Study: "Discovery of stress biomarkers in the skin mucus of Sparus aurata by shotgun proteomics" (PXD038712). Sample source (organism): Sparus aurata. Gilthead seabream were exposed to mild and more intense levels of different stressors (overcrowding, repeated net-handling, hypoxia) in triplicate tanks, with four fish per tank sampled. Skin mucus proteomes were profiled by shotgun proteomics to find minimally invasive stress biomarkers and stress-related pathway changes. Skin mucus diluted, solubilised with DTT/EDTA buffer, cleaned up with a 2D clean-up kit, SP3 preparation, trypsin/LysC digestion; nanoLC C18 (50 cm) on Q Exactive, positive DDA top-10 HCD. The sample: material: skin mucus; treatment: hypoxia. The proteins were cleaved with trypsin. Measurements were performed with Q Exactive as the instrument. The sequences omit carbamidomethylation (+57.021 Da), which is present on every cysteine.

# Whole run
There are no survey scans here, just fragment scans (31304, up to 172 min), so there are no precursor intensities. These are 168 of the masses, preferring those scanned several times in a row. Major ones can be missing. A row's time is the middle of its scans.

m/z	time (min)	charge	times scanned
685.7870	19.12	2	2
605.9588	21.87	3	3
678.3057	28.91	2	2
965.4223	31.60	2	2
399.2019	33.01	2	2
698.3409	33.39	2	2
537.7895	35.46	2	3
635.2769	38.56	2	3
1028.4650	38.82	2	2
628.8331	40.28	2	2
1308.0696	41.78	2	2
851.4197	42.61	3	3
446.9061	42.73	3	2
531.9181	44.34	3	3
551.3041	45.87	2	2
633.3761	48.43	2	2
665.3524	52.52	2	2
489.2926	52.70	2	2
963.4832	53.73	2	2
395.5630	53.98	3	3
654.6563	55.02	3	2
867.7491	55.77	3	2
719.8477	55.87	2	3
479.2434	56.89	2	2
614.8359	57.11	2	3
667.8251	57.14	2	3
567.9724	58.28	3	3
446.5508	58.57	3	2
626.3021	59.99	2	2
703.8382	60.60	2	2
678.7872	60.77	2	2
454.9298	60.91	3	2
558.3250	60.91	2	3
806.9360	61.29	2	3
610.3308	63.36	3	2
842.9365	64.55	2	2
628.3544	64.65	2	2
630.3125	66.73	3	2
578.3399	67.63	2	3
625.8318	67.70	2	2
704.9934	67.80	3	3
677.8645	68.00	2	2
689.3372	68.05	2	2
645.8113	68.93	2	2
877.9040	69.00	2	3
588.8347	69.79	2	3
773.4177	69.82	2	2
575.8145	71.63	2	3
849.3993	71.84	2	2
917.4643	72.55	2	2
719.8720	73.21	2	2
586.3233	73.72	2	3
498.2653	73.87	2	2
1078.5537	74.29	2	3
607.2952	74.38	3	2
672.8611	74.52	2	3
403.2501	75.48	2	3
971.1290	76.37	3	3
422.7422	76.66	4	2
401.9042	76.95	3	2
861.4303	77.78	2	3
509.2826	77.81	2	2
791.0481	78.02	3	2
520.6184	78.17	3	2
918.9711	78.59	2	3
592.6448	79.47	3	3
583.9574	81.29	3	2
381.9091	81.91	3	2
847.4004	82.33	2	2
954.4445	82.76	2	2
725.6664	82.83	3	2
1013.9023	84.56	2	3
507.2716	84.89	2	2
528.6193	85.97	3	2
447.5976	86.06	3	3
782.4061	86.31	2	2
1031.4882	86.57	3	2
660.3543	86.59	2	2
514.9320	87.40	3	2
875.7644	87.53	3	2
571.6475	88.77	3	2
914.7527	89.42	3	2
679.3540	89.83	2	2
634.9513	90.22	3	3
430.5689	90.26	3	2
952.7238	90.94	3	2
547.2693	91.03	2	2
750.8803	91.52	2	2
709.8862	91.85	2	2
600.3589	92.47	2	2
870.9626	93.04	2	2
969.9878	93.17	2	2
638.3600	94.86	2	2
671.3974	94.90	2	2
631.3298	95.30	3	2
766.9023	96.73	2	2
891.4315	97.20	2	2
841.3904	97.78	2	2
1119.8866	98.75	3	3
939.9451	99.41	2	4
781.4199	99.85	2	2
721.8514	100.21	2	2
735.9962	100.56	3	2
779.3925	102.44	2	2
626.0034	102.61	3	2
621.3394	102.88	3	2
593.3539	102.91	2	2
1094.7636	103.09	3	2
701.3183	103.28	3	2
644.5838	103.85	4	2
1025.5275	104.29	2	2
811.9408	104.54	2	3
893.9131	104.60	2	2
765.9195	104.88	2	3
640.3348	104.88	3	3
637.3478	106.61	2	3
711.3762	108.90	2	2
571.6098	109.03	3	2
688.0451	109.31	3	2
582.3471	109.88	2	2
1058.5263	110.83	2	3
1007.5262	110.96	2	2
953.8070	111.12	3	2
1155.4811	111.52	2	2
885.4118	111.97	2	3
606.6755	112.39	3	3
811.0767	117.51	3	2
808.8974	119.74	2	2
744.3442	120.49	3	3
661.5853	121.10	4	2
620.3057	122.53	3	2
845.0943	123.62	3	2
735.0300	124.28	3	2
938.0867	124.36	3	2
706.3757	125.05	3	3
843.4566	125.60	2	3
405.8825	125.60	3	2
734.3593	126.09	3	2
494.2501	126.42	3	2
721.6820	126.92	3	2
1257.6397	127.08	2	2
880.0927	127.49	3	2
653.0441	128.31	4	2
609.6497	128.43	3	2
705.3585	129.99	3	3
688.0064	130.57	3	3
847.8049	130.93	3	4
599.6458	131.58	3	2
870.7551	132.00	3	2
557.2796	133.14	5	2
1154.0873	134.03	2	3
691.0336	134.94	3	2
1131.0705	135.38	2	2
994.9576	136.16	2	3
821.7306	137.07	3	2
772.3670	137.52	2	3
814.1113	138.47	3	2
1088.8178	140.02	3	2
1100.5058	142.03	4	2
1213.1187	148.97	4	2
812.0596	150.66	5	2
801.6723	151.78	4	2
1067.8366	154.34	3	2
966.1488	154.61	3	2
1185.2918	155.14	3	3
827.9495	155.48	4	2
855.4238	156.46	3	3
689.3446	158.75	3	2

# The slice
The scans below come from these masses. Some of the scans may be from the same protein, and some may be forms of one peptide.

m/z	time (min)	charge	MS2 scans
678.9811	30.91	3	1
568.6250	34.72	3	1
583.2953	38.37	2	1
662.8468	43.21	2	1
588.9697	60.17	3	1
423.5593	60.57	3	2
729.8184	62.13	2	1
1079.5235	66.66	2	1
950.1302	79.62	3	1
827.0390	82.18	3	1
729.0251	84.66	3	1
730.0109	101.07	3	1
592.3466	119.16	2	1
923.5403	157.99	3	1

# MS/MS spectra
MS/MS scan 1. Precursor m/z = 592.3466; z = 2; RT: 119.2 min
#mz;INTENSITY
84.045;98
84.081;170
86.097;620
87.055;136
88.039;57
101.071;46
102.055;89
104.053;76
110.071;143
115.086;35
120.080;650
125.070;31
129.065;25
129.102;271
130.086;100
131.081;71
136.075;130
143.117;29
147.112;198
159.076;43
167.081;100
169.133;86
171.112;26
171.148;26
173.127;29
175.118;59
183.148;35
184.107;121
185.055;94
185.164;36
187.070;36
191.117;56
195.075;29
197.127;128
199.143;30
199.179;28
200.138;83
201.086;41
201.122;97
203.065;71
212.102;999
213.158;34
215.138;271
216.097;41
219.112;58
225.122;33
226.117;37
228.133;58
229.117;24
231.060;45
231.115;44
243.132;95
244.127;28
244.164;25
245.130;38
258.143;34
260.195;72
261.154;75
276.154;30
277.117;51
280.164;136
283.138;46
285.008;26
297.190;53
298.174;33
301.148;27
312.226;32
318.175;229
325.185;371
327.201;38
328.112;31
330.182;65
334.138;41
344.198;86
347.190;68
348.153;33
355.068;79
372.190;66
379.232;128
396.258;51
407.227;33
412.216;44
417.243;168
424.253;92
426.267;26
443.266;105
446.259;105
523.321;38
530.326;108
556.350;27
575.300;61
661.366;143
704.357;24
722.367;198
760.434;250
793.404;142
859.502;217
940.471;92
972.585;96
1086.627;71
Possible identities:
#1 PNIVVMLVGNK, 0.99
Annotated peaks: 84.081 imm(K-NH3), 86.097 imm(L/I), 87.055 imm(N), 104.053 imm(M), 129.102 y1-H2O, 130.086 y1-NH3, 147.112 y1, 171.148 int(VV-CO), 184.107 a2, 185.164 int(IV-CO), 195.075 b2-NH3, 199.143 int(VV), 200.138 int(NI-CO), 212.102 b2, 213.158 int(IV), 228.133 int(NI), 231.115 int(VM), 244.127 y2-NH3, 245.130 int(ML), 261.154 y2, 297.190 a3, 301.148 y3-NH3, 312.226 int(IVV), 318.175 y3, 325.185 b3, 327.201 int(NIV), 330.182 int(VVM), 344.198 int(VML), 396.258 a4, 407.227 b4-NH3, 417.243 y4, 424.253 b4, 426.267 int(NIVV), 443.266 int(IVVM), 523.321 b5, 530.326 y5, 661.366 y6, 760.434 y7, 859.502 y8, 972.585 y9, 1086.627 y10

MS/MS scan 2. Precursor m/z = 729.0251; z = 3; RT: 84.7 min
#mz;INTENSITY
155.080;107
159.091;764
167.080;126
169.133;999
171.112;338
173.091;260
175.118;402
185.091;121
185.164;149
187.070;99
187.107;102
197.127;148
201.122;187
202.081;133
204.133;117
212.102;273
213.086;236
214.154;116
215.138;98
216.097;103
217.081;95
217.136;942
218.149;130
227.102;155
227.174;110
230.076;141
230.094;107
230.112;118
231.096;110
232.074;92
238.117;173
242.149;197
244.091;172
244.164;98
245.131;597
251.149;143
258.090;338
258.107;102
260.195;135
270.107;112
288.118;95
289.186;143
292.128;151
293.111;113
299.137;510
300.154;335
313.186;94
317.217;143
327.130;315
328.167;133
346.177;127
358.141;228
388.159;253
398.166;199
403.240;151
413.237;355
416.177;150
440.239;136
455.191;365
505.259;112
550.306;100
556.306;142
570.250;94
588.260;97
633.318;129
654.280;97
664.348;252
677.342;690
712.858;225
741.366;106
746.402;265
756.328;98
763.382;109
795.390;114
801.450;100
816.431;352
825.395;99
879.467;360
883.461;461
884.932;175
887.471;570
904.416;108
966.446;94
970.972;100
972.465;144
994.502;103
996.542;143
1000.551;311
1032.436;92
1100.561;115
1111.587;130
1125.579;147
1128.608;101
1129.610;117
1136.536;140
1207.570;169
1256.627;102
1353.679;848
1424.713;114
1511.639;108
Possible identities:
#1 LMTAGGETAPMEIHLQTDAAK, 0.99
Annotated peaks: 201.122 y2-NH3, 212.102 int(TAG-H2O), 217.136 a2, 218.149 y2, 230.112 int(TAG), 244.091 int(GGE), 245.131 b2, 258.107 int(DAA), 270.107 int(GET-H2O), 288.118 int(GET), 289.186 y3, 328.167 b3-H2O, 346.177 b3, 358.141 int(PME), 416.177 int(QTDA), 505.259 y5, 633.318 y6, 677.342 y12++, 712.858 y13++, 746.402 y7, 763.382 y14++, 883.461 y8, 884.932 y17++, 970.972 y19++, 996.542 y9, 1125.579 y10, 1256.627 y11, 1353.679 y12, 1424.713 y13

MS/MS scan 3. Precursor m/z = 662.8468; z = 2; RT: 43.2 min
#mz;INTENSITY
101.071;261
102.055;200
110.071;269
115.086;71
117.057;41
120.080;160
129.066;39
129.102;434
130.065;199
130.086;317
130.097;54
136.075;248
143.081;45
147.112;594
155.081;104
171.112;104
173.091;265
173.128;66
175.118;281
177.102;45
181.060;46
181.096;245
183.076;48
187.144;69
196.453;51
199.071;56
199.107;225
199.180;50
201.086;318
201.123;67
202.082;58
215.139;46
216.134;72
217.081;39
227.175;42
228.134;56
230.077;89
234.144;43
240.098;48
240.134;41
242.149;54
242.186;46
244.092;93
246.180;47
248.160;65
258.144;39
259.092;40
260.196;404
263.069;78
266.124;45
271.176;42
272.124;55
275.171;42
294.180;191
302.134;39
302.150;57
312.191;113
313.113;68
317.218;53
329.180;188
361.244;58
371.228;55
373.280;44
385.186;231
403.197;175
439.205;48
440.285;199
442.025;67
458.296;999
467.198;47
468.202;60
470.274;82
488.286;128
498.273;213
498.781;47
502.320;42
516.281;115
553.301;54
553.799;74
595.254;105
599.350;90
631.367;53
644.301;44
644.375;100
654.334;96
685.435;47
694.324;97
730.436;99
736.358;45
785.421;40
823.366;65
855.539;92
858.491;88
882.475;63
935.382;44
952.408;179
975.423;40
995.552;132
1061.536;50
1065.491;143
Possible identities:
#1 SNQHQVEELLK, 0.99
Annotated peaks: 101.071 imm(Q), 102.055 imm(E), 110.071 imm(H), 129.102 y1-H2O, 130.086 y1-NH3, 147.112 y1, 202.082 b2, 242.186 y2-H2O, 260.196 y2, 313.113 b3-NH3, 373.280 y3, 439.205 a4, 467.198 b4, 498.273 y8++, 502.320 y4, 553.301 y9-H2O++, 553.799 y9-NH3++, 595.254 b5, 631.367 y5, 654.334 precursor-NH3++, 694.324 b6, 730.436 y6, 823.366 b7, 858.491 y7, 935.382 b8-NH3, 952.408 b8, 995.552 y8, 1065.491 b9

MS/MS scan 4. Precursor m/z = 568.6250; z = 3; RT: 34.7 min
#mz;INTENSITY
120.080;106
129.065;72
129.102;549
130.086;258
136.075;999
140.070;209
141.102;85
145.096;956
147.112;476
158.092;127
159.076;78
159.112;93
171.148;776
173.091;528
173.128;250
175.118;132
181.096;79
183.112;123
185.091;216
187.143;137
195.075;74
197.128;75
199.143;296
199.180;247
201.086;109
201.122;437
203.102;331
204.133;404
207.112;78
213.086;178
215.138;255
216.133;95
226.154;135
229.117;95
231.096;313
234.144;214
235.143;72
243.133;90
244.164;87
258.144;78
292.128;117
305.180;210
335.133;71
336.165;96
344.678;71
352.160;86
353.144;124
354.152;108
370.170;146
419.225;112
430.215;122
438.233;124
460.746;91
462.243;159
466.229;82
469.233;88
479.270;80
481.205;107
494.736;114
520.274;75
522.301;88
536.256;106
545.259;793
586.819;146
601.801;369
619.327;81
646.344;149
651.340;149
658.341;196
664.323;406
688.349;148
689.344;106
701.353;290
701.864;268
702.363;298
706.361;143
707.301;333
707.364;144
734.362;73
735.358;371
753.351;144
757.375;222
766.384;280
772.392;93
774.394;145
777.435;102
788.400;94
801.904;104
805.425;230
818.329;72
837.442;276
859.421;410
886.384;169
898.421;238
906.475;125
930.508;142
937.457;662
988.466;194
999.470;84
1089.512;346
Possible identities:
#1 TAETEELNNRLQASK, 0.99
Annotated peaks: 129.102 y1-H2O, 130.086 y1-NH3, 145.096 a2, 147.112 y1, 173.091 b2, 216.133 y2-H2O, 234.144 y2, 305.180 y3, 522.301 y9++, 586.819 y10++, 651.340 y11++, 701.864 y12++, 702.363 y12++ 13C, 757.375 y13-H2O++, 766.384 y13++, 801.904 y14++, 930.508 y8

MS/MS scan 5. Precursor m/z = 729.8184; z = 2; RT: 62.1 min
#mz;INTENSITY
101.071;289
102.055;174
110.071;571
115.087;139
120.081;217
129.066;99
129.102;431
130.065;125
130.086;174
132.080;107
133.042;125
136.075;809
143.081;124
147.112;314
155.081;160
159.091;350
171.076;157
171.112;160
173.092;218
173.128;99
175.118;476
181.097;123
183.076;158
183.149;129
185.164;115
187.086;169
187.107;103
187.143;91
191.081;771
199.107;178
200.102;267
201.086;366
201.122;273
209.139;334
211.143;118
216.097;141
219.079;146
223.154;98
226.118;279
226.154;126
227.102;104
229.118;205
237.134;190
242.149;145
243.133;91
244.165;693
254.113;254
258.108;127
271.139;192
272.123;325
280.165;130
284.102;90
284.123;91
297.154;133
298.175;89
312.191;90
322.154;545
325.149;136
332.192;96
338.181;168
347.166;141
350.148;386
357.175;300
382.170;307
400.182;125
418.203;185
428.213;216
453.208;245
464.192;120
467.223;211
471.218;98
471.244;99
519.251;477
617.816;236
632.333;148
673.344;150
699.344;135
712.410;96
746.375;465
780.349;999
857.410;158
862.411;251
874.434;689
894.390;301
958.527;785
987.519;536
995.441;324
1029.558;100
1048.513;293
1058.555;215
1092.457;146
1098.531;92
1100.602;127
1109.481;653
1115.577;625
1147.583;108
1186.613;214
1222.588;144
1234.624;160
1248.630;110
Possible identities:
#1 YWNTNPTDEYR, 0.99
Annotated peaks: 102.055 imm(E), 136.075 imm(Y), 159.091 imm(W), 175.118 y1, 322.154 a2, 338.181 y2, 350.148 b2, 464.192 b3, 467.223 y3, 780.349 y6, 894.390 y7, 995.441 y8, 1092.457 y9-NH3, 1109.481 y9
Likely co-fragmented peptide: EAAAGALQNITAGDR [z=2] - 201.086 b2, 272.123 b3, 347.166 y3, 400.182 b5, 418.203 y4, 471.218 b6, 519.251 y5, 632.333 y6, 746.375 y7, 874.434 y8, 987.519 y9, 1058.555 y10, 1115.577 y11, 1186.613 y12

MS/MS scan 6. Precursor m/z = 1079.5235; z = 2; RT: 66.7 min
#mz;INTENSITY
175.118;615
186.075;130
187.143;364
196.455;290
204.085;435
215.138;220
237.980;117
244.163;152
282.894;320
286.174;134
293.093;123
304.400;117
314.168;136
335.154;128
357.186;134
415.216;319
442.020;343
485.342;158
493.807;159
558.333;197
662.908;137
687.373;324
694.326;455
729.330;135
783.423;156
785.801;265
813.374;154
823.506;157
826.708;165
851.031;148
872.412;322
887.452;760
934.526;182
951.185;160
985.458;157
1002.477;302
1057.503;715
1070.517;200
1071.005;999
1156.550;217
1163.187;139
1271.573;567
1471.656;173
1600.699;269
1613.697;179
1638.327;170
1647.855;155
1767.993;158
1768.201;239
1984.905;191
Possible identities:
#1 TLAEINENRDDAEELAAQR, 0.99
Annotated peaks: 175.118 y1, 187.143 a2, 215.138 b2, 286.174 b3, 314.168 int(LAE), 357.186 y3-NH3, 415.216 b4, 558.333 y5, 687.373 y6, 694.326 y12++, 872.412 y15++, 887.452 y8, 985.458 y9-NH3, 1002.477 y9, 1070.517 precursor-H2O++, 1071.005 precursor-NH3++, 1156.550 b10, 1271.573 b11, 1471.656 b13, 1600.699 b14, 1613.697 y14-NH3

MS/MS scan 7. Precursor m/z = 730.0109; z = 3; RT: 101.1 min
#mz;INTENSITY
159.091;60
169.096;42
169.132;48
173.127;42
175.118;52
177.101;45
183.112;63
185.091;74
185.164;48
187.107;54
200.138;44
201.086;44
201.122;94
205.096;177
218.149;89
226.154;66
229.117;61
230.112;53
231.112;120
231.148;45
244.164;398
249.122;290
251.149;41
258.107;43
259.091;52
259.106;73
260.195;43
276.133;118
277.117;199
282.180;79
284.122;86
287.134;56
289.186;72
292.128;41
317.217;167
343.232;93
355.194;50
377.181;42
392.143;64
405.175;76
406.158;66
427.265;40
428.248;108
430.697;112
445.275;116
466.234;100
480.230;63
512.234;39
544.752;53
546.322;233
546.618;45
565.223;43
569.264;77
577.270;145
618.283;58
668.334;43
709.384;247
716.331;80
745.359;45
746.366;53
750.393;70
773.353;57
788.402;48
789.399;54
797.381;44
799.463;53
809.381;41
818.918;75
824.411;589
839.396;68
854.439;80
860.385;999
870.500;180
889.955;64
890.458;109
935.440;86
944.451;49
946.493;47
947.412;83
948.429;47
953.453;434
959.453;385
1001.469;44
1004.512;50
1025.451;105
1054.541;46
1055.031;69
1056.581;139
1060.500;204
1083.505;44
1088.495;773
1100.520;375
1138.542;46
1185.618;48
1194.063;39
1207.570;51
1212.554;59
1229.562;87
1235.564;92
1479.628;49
Possible identities:
#1 SGFERPADVEFEDYTQGIK, 0.99
Annotated peaks: 169.096 int(PA), 177.101 int(GF-CO), 201.122 int(VE-CO), 205.096 int(GF), 229.117 int(VE), 230.112 int(TQ), 249.122 int(FE-CO), 259.106 int(FE-H2O), 260.195 y2, 277.117 int(FE), 284.122 int(PAD), 287.134 int(TQG), 292.128 b3, 317.217 y3, 355.194 y6++, 392.143 int(FED), 406.158 int(EFE), 427.265 y4-H2O, 428.248 y4-NH3, 430.697 b8++, 445.275 y4, 480.230 b9++, 512.234 int(PADVE), 544.752 b10++, 546.322 y5, 577.270 b5, 618.283 b11++, 709.384 y6, 745.359 b7, 824.411 y7, 860.385 b8, 935.440 y8-H2O, 953.453 y8, 959.453 b9, 1060.500 a10, 1088.495 b10, 1100.520 y9, 1207.570 a11, 1229.562 y10, 1235.564 b11, 1479.628 b13

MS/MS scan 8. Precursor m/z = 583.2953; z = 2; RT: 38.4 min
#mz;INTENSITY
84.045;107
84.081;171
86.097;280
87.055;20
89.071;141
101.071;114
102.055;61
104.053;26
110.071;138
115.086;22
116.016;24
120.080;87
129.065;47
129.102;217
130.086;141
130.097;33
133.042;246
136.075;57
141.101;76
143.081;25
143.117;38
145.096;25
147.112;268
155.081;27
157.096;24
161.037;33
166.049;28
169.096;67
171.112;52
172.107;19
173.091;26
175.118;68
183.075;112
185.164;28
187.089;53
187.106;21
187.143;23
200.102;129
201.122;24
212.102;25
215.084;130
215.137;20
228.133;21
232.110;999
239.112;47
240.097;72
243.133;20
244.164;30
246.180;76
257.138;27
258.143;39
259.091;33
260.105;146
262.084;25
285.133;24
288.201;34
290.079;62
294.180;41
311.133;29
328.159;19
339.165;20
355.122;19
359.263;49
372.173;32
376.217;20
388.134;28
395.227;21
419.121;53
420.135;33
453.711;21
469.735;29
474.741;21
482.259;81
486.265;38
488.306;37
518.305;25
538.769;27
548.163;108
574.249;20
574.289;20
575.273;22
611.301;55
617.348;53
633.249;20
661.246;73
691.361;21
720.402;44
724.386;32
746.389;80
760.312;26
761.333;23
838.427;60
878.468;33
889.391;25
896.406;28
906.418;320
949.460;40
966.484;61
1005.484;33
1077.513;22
Possible identities:
#1 AQQNLESTFK, 0.99
Annotated peaks: 84.045 imm(E-H2O), 84.081 imm(K-NH3), 86.097 imm(L/I), 87.055 imm(N), 101.071 imm(Q), 102.055 imm(E), 120.080 imm(F), 129.102 y1-H2O, 130.086 y1-NH3, 147.112 y1, 172.107 a2, 183.075 b2-NH3, 200.102 b2, 294.180 y2, 311.133 b3-NH3, 328.159 b3, 395.227 y3, 474.741 y8-H2O++, 482.259 y4, 538.769 y9-H2O++, 574.289 precursor-H2O++, 611.301 y5, 724.386 y6, 838.427 y7, 949.460 y8-NH3, 966.484 y8, 1077.513 y9-NH3
Likely co-fragmented peptide: CVCEEELVK [z=2] - 246.180 y2, 260.105 b2, 359.263 y3, 420.135 b3, 488.306 y4, 617.348 y5, 746.389 y6, 906.418 y7, 1005.484 y8

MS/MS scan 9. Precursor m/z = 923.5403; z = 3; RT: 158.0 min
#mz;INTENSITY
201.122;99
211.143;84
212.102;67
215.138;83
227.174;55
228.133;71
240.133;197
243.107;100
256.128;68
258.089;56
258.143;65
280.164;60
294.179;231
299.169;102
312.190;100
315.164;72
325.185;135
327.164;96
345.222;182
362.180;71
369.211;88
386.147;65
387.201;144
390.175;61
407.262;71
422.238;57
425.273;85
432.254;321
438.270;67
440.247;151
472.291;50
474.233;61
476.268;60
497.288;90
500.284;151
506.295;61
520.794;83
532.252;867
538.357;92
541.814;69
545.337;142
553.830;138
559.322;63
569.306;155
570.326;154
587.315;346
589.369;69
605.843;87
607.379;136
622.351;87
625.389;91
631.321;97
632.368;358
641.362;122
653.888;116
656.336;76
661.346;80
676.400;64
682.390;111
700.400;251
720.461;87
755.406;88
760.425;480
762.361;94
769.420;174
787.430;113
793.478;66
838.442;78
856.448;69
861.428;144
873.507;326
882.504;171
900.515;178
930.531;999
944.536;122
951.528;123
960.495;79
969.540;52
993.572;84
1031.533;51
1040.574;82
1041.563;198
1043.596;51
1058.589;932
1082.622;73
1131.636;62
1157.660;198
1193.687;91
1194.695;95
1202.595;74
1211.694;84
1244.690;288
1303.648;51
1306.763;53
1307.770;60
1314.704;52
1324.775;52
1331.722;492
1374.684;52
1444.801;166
Possible identities:
#1 LSPAAFLSLPLTLLSSVQGLQSISGLR, 0.90
Annotated peaks: 201.122 b2, 211.143 int(LP), 215.138 int(LT), 227.174 int(LL), 228.133 int(VQ), 240.133 int(PAA), 256.128 int(SPA), 258.143 int(ISG), 280.164 b3-H2O, 294.179 int(PLT-H2O), 299.169 int(QGL), 312.190 int(PLT), 315.164 int(SVQ), 327.164 int(SPAA), 345.222 y3, 369.211 b4, 387.201 int(PAAF), 422.238 b5-H2O, 425.273 int(LPLT), 432.254 y4, 440.247 b5, 500.284 int(PAAFL), 520.794 y10-H2O++, 538.357 int(PLTLL), 545.337 y5, 559.322 a6, 569.306 b6-H2O, 570.326 y11-H2O++, 587.315 b6, 625.389 int(PLTLLS), 632.368 y6, 682.390 b7-H2O, 700.400 b7, 760.425 y7, 769.420 b8-H2O, 787.430 b8, 873.507 y8, 882.504 b9-H2O, 900.515 b9, 930.531 y9, 1040.574 y10-H2O, 1041.563 y10-NH3, 1058.589 y10, 1082.622 y21-H2O++, 1157.660 y11, 1193.687 b12-H2O, 1194.695 b12-H2O 13C, 1211.694 b12, 1244.690 y12, 1306.763 b13-H2O, 1307.770 b13-H2O 13C, 1314.704 y13-NH3, 1324.775 b13, 1331.722 y13, 1444.801 y14

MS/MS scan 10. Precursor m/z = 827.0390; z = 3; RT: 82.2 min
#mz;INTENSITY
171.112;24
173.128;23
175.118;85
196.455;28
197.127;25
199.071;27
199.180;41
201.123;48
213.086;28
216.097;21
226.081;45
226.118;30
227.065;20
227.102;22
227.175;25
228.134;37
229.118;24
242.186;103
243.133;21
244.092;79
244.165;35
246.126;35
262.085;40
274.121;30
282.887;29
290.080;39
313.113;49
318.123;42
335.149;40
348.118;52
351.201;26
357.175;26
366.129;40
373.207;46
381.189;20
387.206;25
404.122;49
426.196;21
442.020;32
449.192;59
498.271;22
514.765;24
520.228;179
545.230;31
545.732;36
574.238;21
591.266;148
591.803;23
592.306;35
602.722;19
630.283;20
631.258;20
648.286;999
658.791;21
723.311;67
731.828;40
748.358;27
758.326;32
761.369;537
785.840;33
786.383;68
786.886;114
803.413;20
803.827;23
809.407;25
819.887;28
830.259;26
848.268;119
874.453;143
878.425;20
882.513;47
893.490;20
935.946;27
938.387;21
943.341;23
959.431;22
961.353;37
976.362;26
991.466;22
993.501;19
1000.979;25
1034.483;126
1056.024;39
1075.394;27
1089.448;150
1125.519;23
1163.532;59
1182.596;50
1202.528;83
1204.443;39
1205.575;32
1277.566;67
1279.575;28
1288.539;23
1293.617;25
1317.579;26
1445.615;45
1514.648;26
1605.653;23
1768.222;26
Possible identities:
#1 LKPDGSSCEDINECLLGAANCR, 0.99
Annotated peaks: 171.112 int(LG), 175.118 y1, 199.180 int(LL-CO), 201.123 int(DI-CO), 213.086 int(PD), 216.097 int(NE-CO), 226.081 int(NE-H2O), 227.175 int(LL), 228.134 int(IN), 229.118 int(DI), 242.186 b2, 244.092 int(NE), 246.126 int(CL-CO), 262.085 int(CE-CO), 274.121 int(CL), 290.080 int(CE), 318.123 y2-NH3, 335.149 y2, 357.175 int(INE), 381.189 y7++, 387.206 int(CLL), 404.122 int(NEC), 449.192 y3, 520.228 y4, 545.230 b10++, 545.732 b10++ 13C, 574.238 y5-NH3, 591.266 y5, 630.283 y11-H2O++, 631.258 y6-NH3, 648.286 y6, 658.791 b12++, 723.311 b13++, 761.369 y7, 874.453 y8, 1034.483 y9, 1089.448 b10, 1163.532 y10, 1202.528 b11, 1277.566 y11, 1445.615 b13, 1605.653 b14

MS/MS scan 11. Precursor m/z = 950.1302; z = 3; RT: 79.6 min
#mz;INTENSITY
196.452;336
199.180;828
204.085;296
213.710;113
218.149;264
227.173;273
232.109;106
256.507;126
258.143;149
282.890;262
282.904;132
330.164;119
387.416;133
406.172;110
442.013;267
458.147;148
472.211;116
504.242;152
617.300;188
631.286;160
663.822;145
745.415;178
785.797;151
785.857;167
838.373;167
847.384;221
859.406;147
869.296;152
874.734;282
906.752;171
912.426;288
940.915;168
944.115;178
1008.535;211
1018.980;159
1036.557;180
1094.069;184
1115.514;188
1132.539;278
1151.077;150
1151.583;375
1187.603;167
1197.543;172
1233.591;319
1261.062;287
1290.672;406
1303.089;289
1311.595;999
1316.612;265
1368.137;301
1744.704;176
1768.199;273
Possible identities:
#1 ILTEENIRQESGNMTEEEIREEAK, 0.90
Annotated peaks: 199.180 a2, 218.149 y2, 227.173 b2, 330.164 y3-NH3, 617.300 y10++, 745.415 y6, 874.734 y22+++, 912.426 y23+++, 944.115 precursor-H2O+++, 1115.514 y9-NH3, 1132.539 y9, 1233.591 y10, 1261.062 y21++, 1303.089 y22-NH3++, 1311.595 y22++, 1368.137 y23++

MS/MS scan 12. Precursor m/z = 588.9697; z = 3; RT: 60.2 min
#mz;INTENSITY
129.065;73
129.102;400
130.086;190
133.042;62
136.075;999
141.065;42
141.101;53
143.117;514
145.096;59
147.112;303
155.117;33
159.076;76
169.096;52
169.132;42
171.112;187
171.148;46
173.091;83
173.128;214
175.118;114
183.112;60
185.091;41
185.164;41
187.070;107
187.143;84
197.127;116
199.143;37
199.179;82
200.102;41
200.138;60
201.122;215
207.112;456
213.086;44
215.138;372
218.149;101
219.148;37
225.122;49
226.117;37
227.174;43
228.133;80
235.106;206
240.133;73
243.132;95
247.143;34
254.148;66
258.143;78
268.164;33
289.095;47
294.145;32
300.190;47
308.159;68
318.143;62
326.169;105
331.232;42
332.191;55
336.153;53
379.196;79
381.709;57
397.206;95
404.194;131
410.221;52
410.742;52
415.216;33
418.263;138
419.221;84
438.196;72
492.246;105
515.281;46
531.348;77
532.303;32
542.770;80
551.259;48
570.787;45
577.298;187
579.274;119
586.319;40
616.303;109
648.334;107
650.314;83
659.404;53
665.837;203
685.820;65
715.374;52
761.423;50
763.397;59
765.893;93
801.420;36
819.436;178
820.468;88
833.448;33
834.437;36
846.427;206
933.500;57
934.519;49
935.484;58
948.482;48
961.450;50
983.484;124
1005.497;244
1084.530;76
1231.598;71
Possible identities:
#1 YATVVFTHGEQLSGQK, 0.99
Annotated peaks: 129.102 y1-H2O, 130.086 y1-NH3, 136.075 imm(Y), 147.112 y1, 207.112 a2, 235.106 b2, 258.143 y2-NH3, 300.190 int(TVV), 308.159 a3, 318.143 b3-H2O, 332.191 y3, 336.153 b3, 419.221 y4, 492.246 y9++, 515.281 y5-NH3, 532.303 y5, 542.770 y10++, 616.303 y11++, 665.837 y12++, 715.374 y13++, 765.893 y14++, 801.420 y15++, 846.427 y8, 983.484 y9, 1084.530 y10, 1231.598 y11

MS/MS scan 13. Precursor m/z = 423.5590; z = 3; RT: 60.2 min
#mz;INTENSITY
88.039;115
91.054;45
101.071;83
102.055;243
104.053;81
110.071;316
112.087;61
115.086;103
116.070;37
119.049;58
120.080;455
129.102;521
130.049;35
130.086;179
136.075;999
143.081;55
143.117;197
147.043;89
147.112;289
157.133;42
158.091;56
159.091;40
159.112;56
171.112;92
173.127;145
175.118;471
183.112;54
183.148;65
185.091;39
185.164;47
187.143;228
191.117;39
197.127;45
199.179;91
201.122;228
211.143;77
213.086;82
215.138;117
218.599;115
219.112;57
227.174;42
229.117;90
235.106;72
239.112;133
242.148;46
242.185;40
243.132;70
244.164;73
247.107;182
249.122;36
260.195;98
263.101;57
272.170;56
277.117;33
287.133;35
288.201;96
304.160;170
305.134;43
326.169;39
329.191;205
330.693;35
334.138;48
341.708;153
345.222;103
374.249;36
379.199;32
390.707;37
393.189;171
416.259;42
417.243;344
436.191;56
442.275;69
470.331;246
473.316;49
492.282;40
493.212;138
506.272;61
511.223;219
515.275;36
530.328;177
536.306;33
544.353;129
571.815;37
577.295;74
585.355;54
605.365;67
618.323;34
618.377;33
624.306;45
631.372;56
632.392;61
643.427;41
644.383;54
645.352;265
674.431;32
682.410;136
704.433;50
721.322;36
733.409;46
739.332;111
Possible identities:
#1 HTQSGLDLLER, 0.99
Annotated peaks: 88.039 imm(D), 101.071 imm(Q), 102.055 imm(E), 110.071 imm(H), 112.087 imm(R-NH3), 158.091 y1-NH3, 175.118 y1, 218.599 b4-H2O++, 239.112 b2, 247.107 b5-H2O++, 287.133 y2-NH3, 304.160 y2, 417.243 y3, 436.191 b4-H2O, 493.212 b5-H2O, 511.223 b5, 530.328 y4, 624.306 b6, 645.352 y5, 721.322 b7-H2O, 739.332 b7

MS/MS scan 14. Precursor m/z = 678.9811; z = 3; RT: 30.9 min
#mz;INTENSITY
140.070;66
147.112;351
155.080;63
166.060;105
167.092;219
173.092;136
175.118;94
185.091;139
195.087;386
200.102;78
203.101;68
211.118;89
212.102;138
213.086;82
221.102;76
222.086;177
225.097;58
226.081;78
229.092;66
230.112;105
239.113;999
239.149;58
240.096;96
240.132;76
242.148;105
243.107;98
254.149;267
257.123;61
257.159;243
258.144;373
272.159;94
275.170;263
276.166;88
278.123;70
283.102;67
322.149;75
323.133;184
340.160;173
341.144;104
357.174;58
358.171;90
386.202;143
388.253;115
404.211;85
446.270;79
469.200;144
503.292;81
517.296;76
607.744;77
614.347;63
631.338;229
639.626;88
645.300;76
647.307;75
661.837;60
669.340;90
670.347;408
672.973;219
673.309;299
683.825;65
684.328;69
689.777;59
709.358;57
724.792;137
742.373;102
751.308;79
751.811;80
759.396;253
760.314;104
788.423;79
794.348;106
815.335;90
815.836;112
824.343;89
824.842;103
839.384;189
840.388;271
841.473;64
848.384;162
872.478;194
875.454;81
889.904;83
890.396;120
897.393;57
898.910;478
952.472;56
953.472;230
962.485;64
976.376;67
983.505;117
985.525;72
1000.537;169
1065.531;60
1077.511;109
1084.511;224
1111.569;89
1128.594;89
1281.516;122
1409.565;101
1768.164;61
Possible identities:
#1 THTAEECRNDYAAQLQK, 0.99
Annotated peaks: 147.112 y1, 211.118 a2, 221.102 b2-H2O, 239.113 b2, 257.159 y2-H2O, 258.144 y2-NH3, 275.170 y2, 322.149 b3-H2O, 340.160 b3, 388.253 y3, 607.744 b10++, 645.300 y16+++, 672.973 precursor-H2O+++, 673.309 precursor-NH3+++, 683.825 y11++, 684.328 y11++ 13C, 724.792 b12++, 751.308 b13-H2O++, 751.811 b13-H2O++ 13C, 760.314 b13++, 815.335 b14-H2O++, 815.836 b14-H2O++ 13C, 824.343 b14++, 824.842 b14++ 13C, 839.384 y14-H2O++, 848.384 y14++, 889.904 y15-H2O++, 890.396 y15-NH3++, 898.910 y15++

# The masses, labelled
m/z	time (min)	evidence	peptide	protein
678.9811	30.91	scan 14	THTAEECRNDYAAQLQK	TRIP10
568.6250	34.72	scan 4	TAETEELNNRLQASK	GOLGA2
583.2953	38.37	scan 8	AQQNLESTFK	TRIP10
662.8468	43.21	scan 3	SNQHQVEELLK	GTPase IMAP family member 7-like (A0A671UN62)
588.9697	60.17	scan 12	YATVVFTHGEQLSGQK	GTPase IMAP family member 7-like (A0A671UN62)
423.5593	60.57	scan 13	HTQSGLDLLER	TRIP10
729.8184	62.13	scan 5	YWNTNPTDEYR	GTPase IMAP family member 7-like (A0A671UN62)
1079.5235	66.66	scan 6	TLAEINENRDDAEELAAQR	DYNC1I2
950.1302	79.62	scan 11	ILTEENIRQESGNMTEEEIREEAK	GTPase IMAP family member 7-like (A0A671UN62)
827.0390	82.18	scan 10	LKPDGSSCEDINECLLGAANCR	FBLN1
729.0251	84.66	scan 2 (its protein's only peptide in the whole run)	LMTAGGETAPMEIHLQTDAAK	TRAP1 (rests on one peptide)
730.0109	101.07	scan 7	SGFERPADVEFEDYTQGIK	TRIP10
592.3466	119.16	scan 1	PNIVVMLVGNK	RAB25
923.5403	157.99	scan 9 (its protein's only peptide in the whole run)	LSPAAFLSLPLTLLSSVQGLQSISGLR	TRAPPC13 (rests on one peptide)

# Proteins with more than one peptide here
- Scans 3, 5, 11 and 12: 4 peptides of GTPase IMAP family member 7-like (LOC115589571, A0A671UN62). These scans cover residues 125-140, 169-190 and 217-240 of its 363 residues.
- Scans 7, 8, 13 and 14: 4 peptides of Thyroid hormone receptor interactor 10 (TRIP10, A0A671U1C6). These scans cover residues 50-60, 155-164, 212-228 and 306-324 of its 533 residues.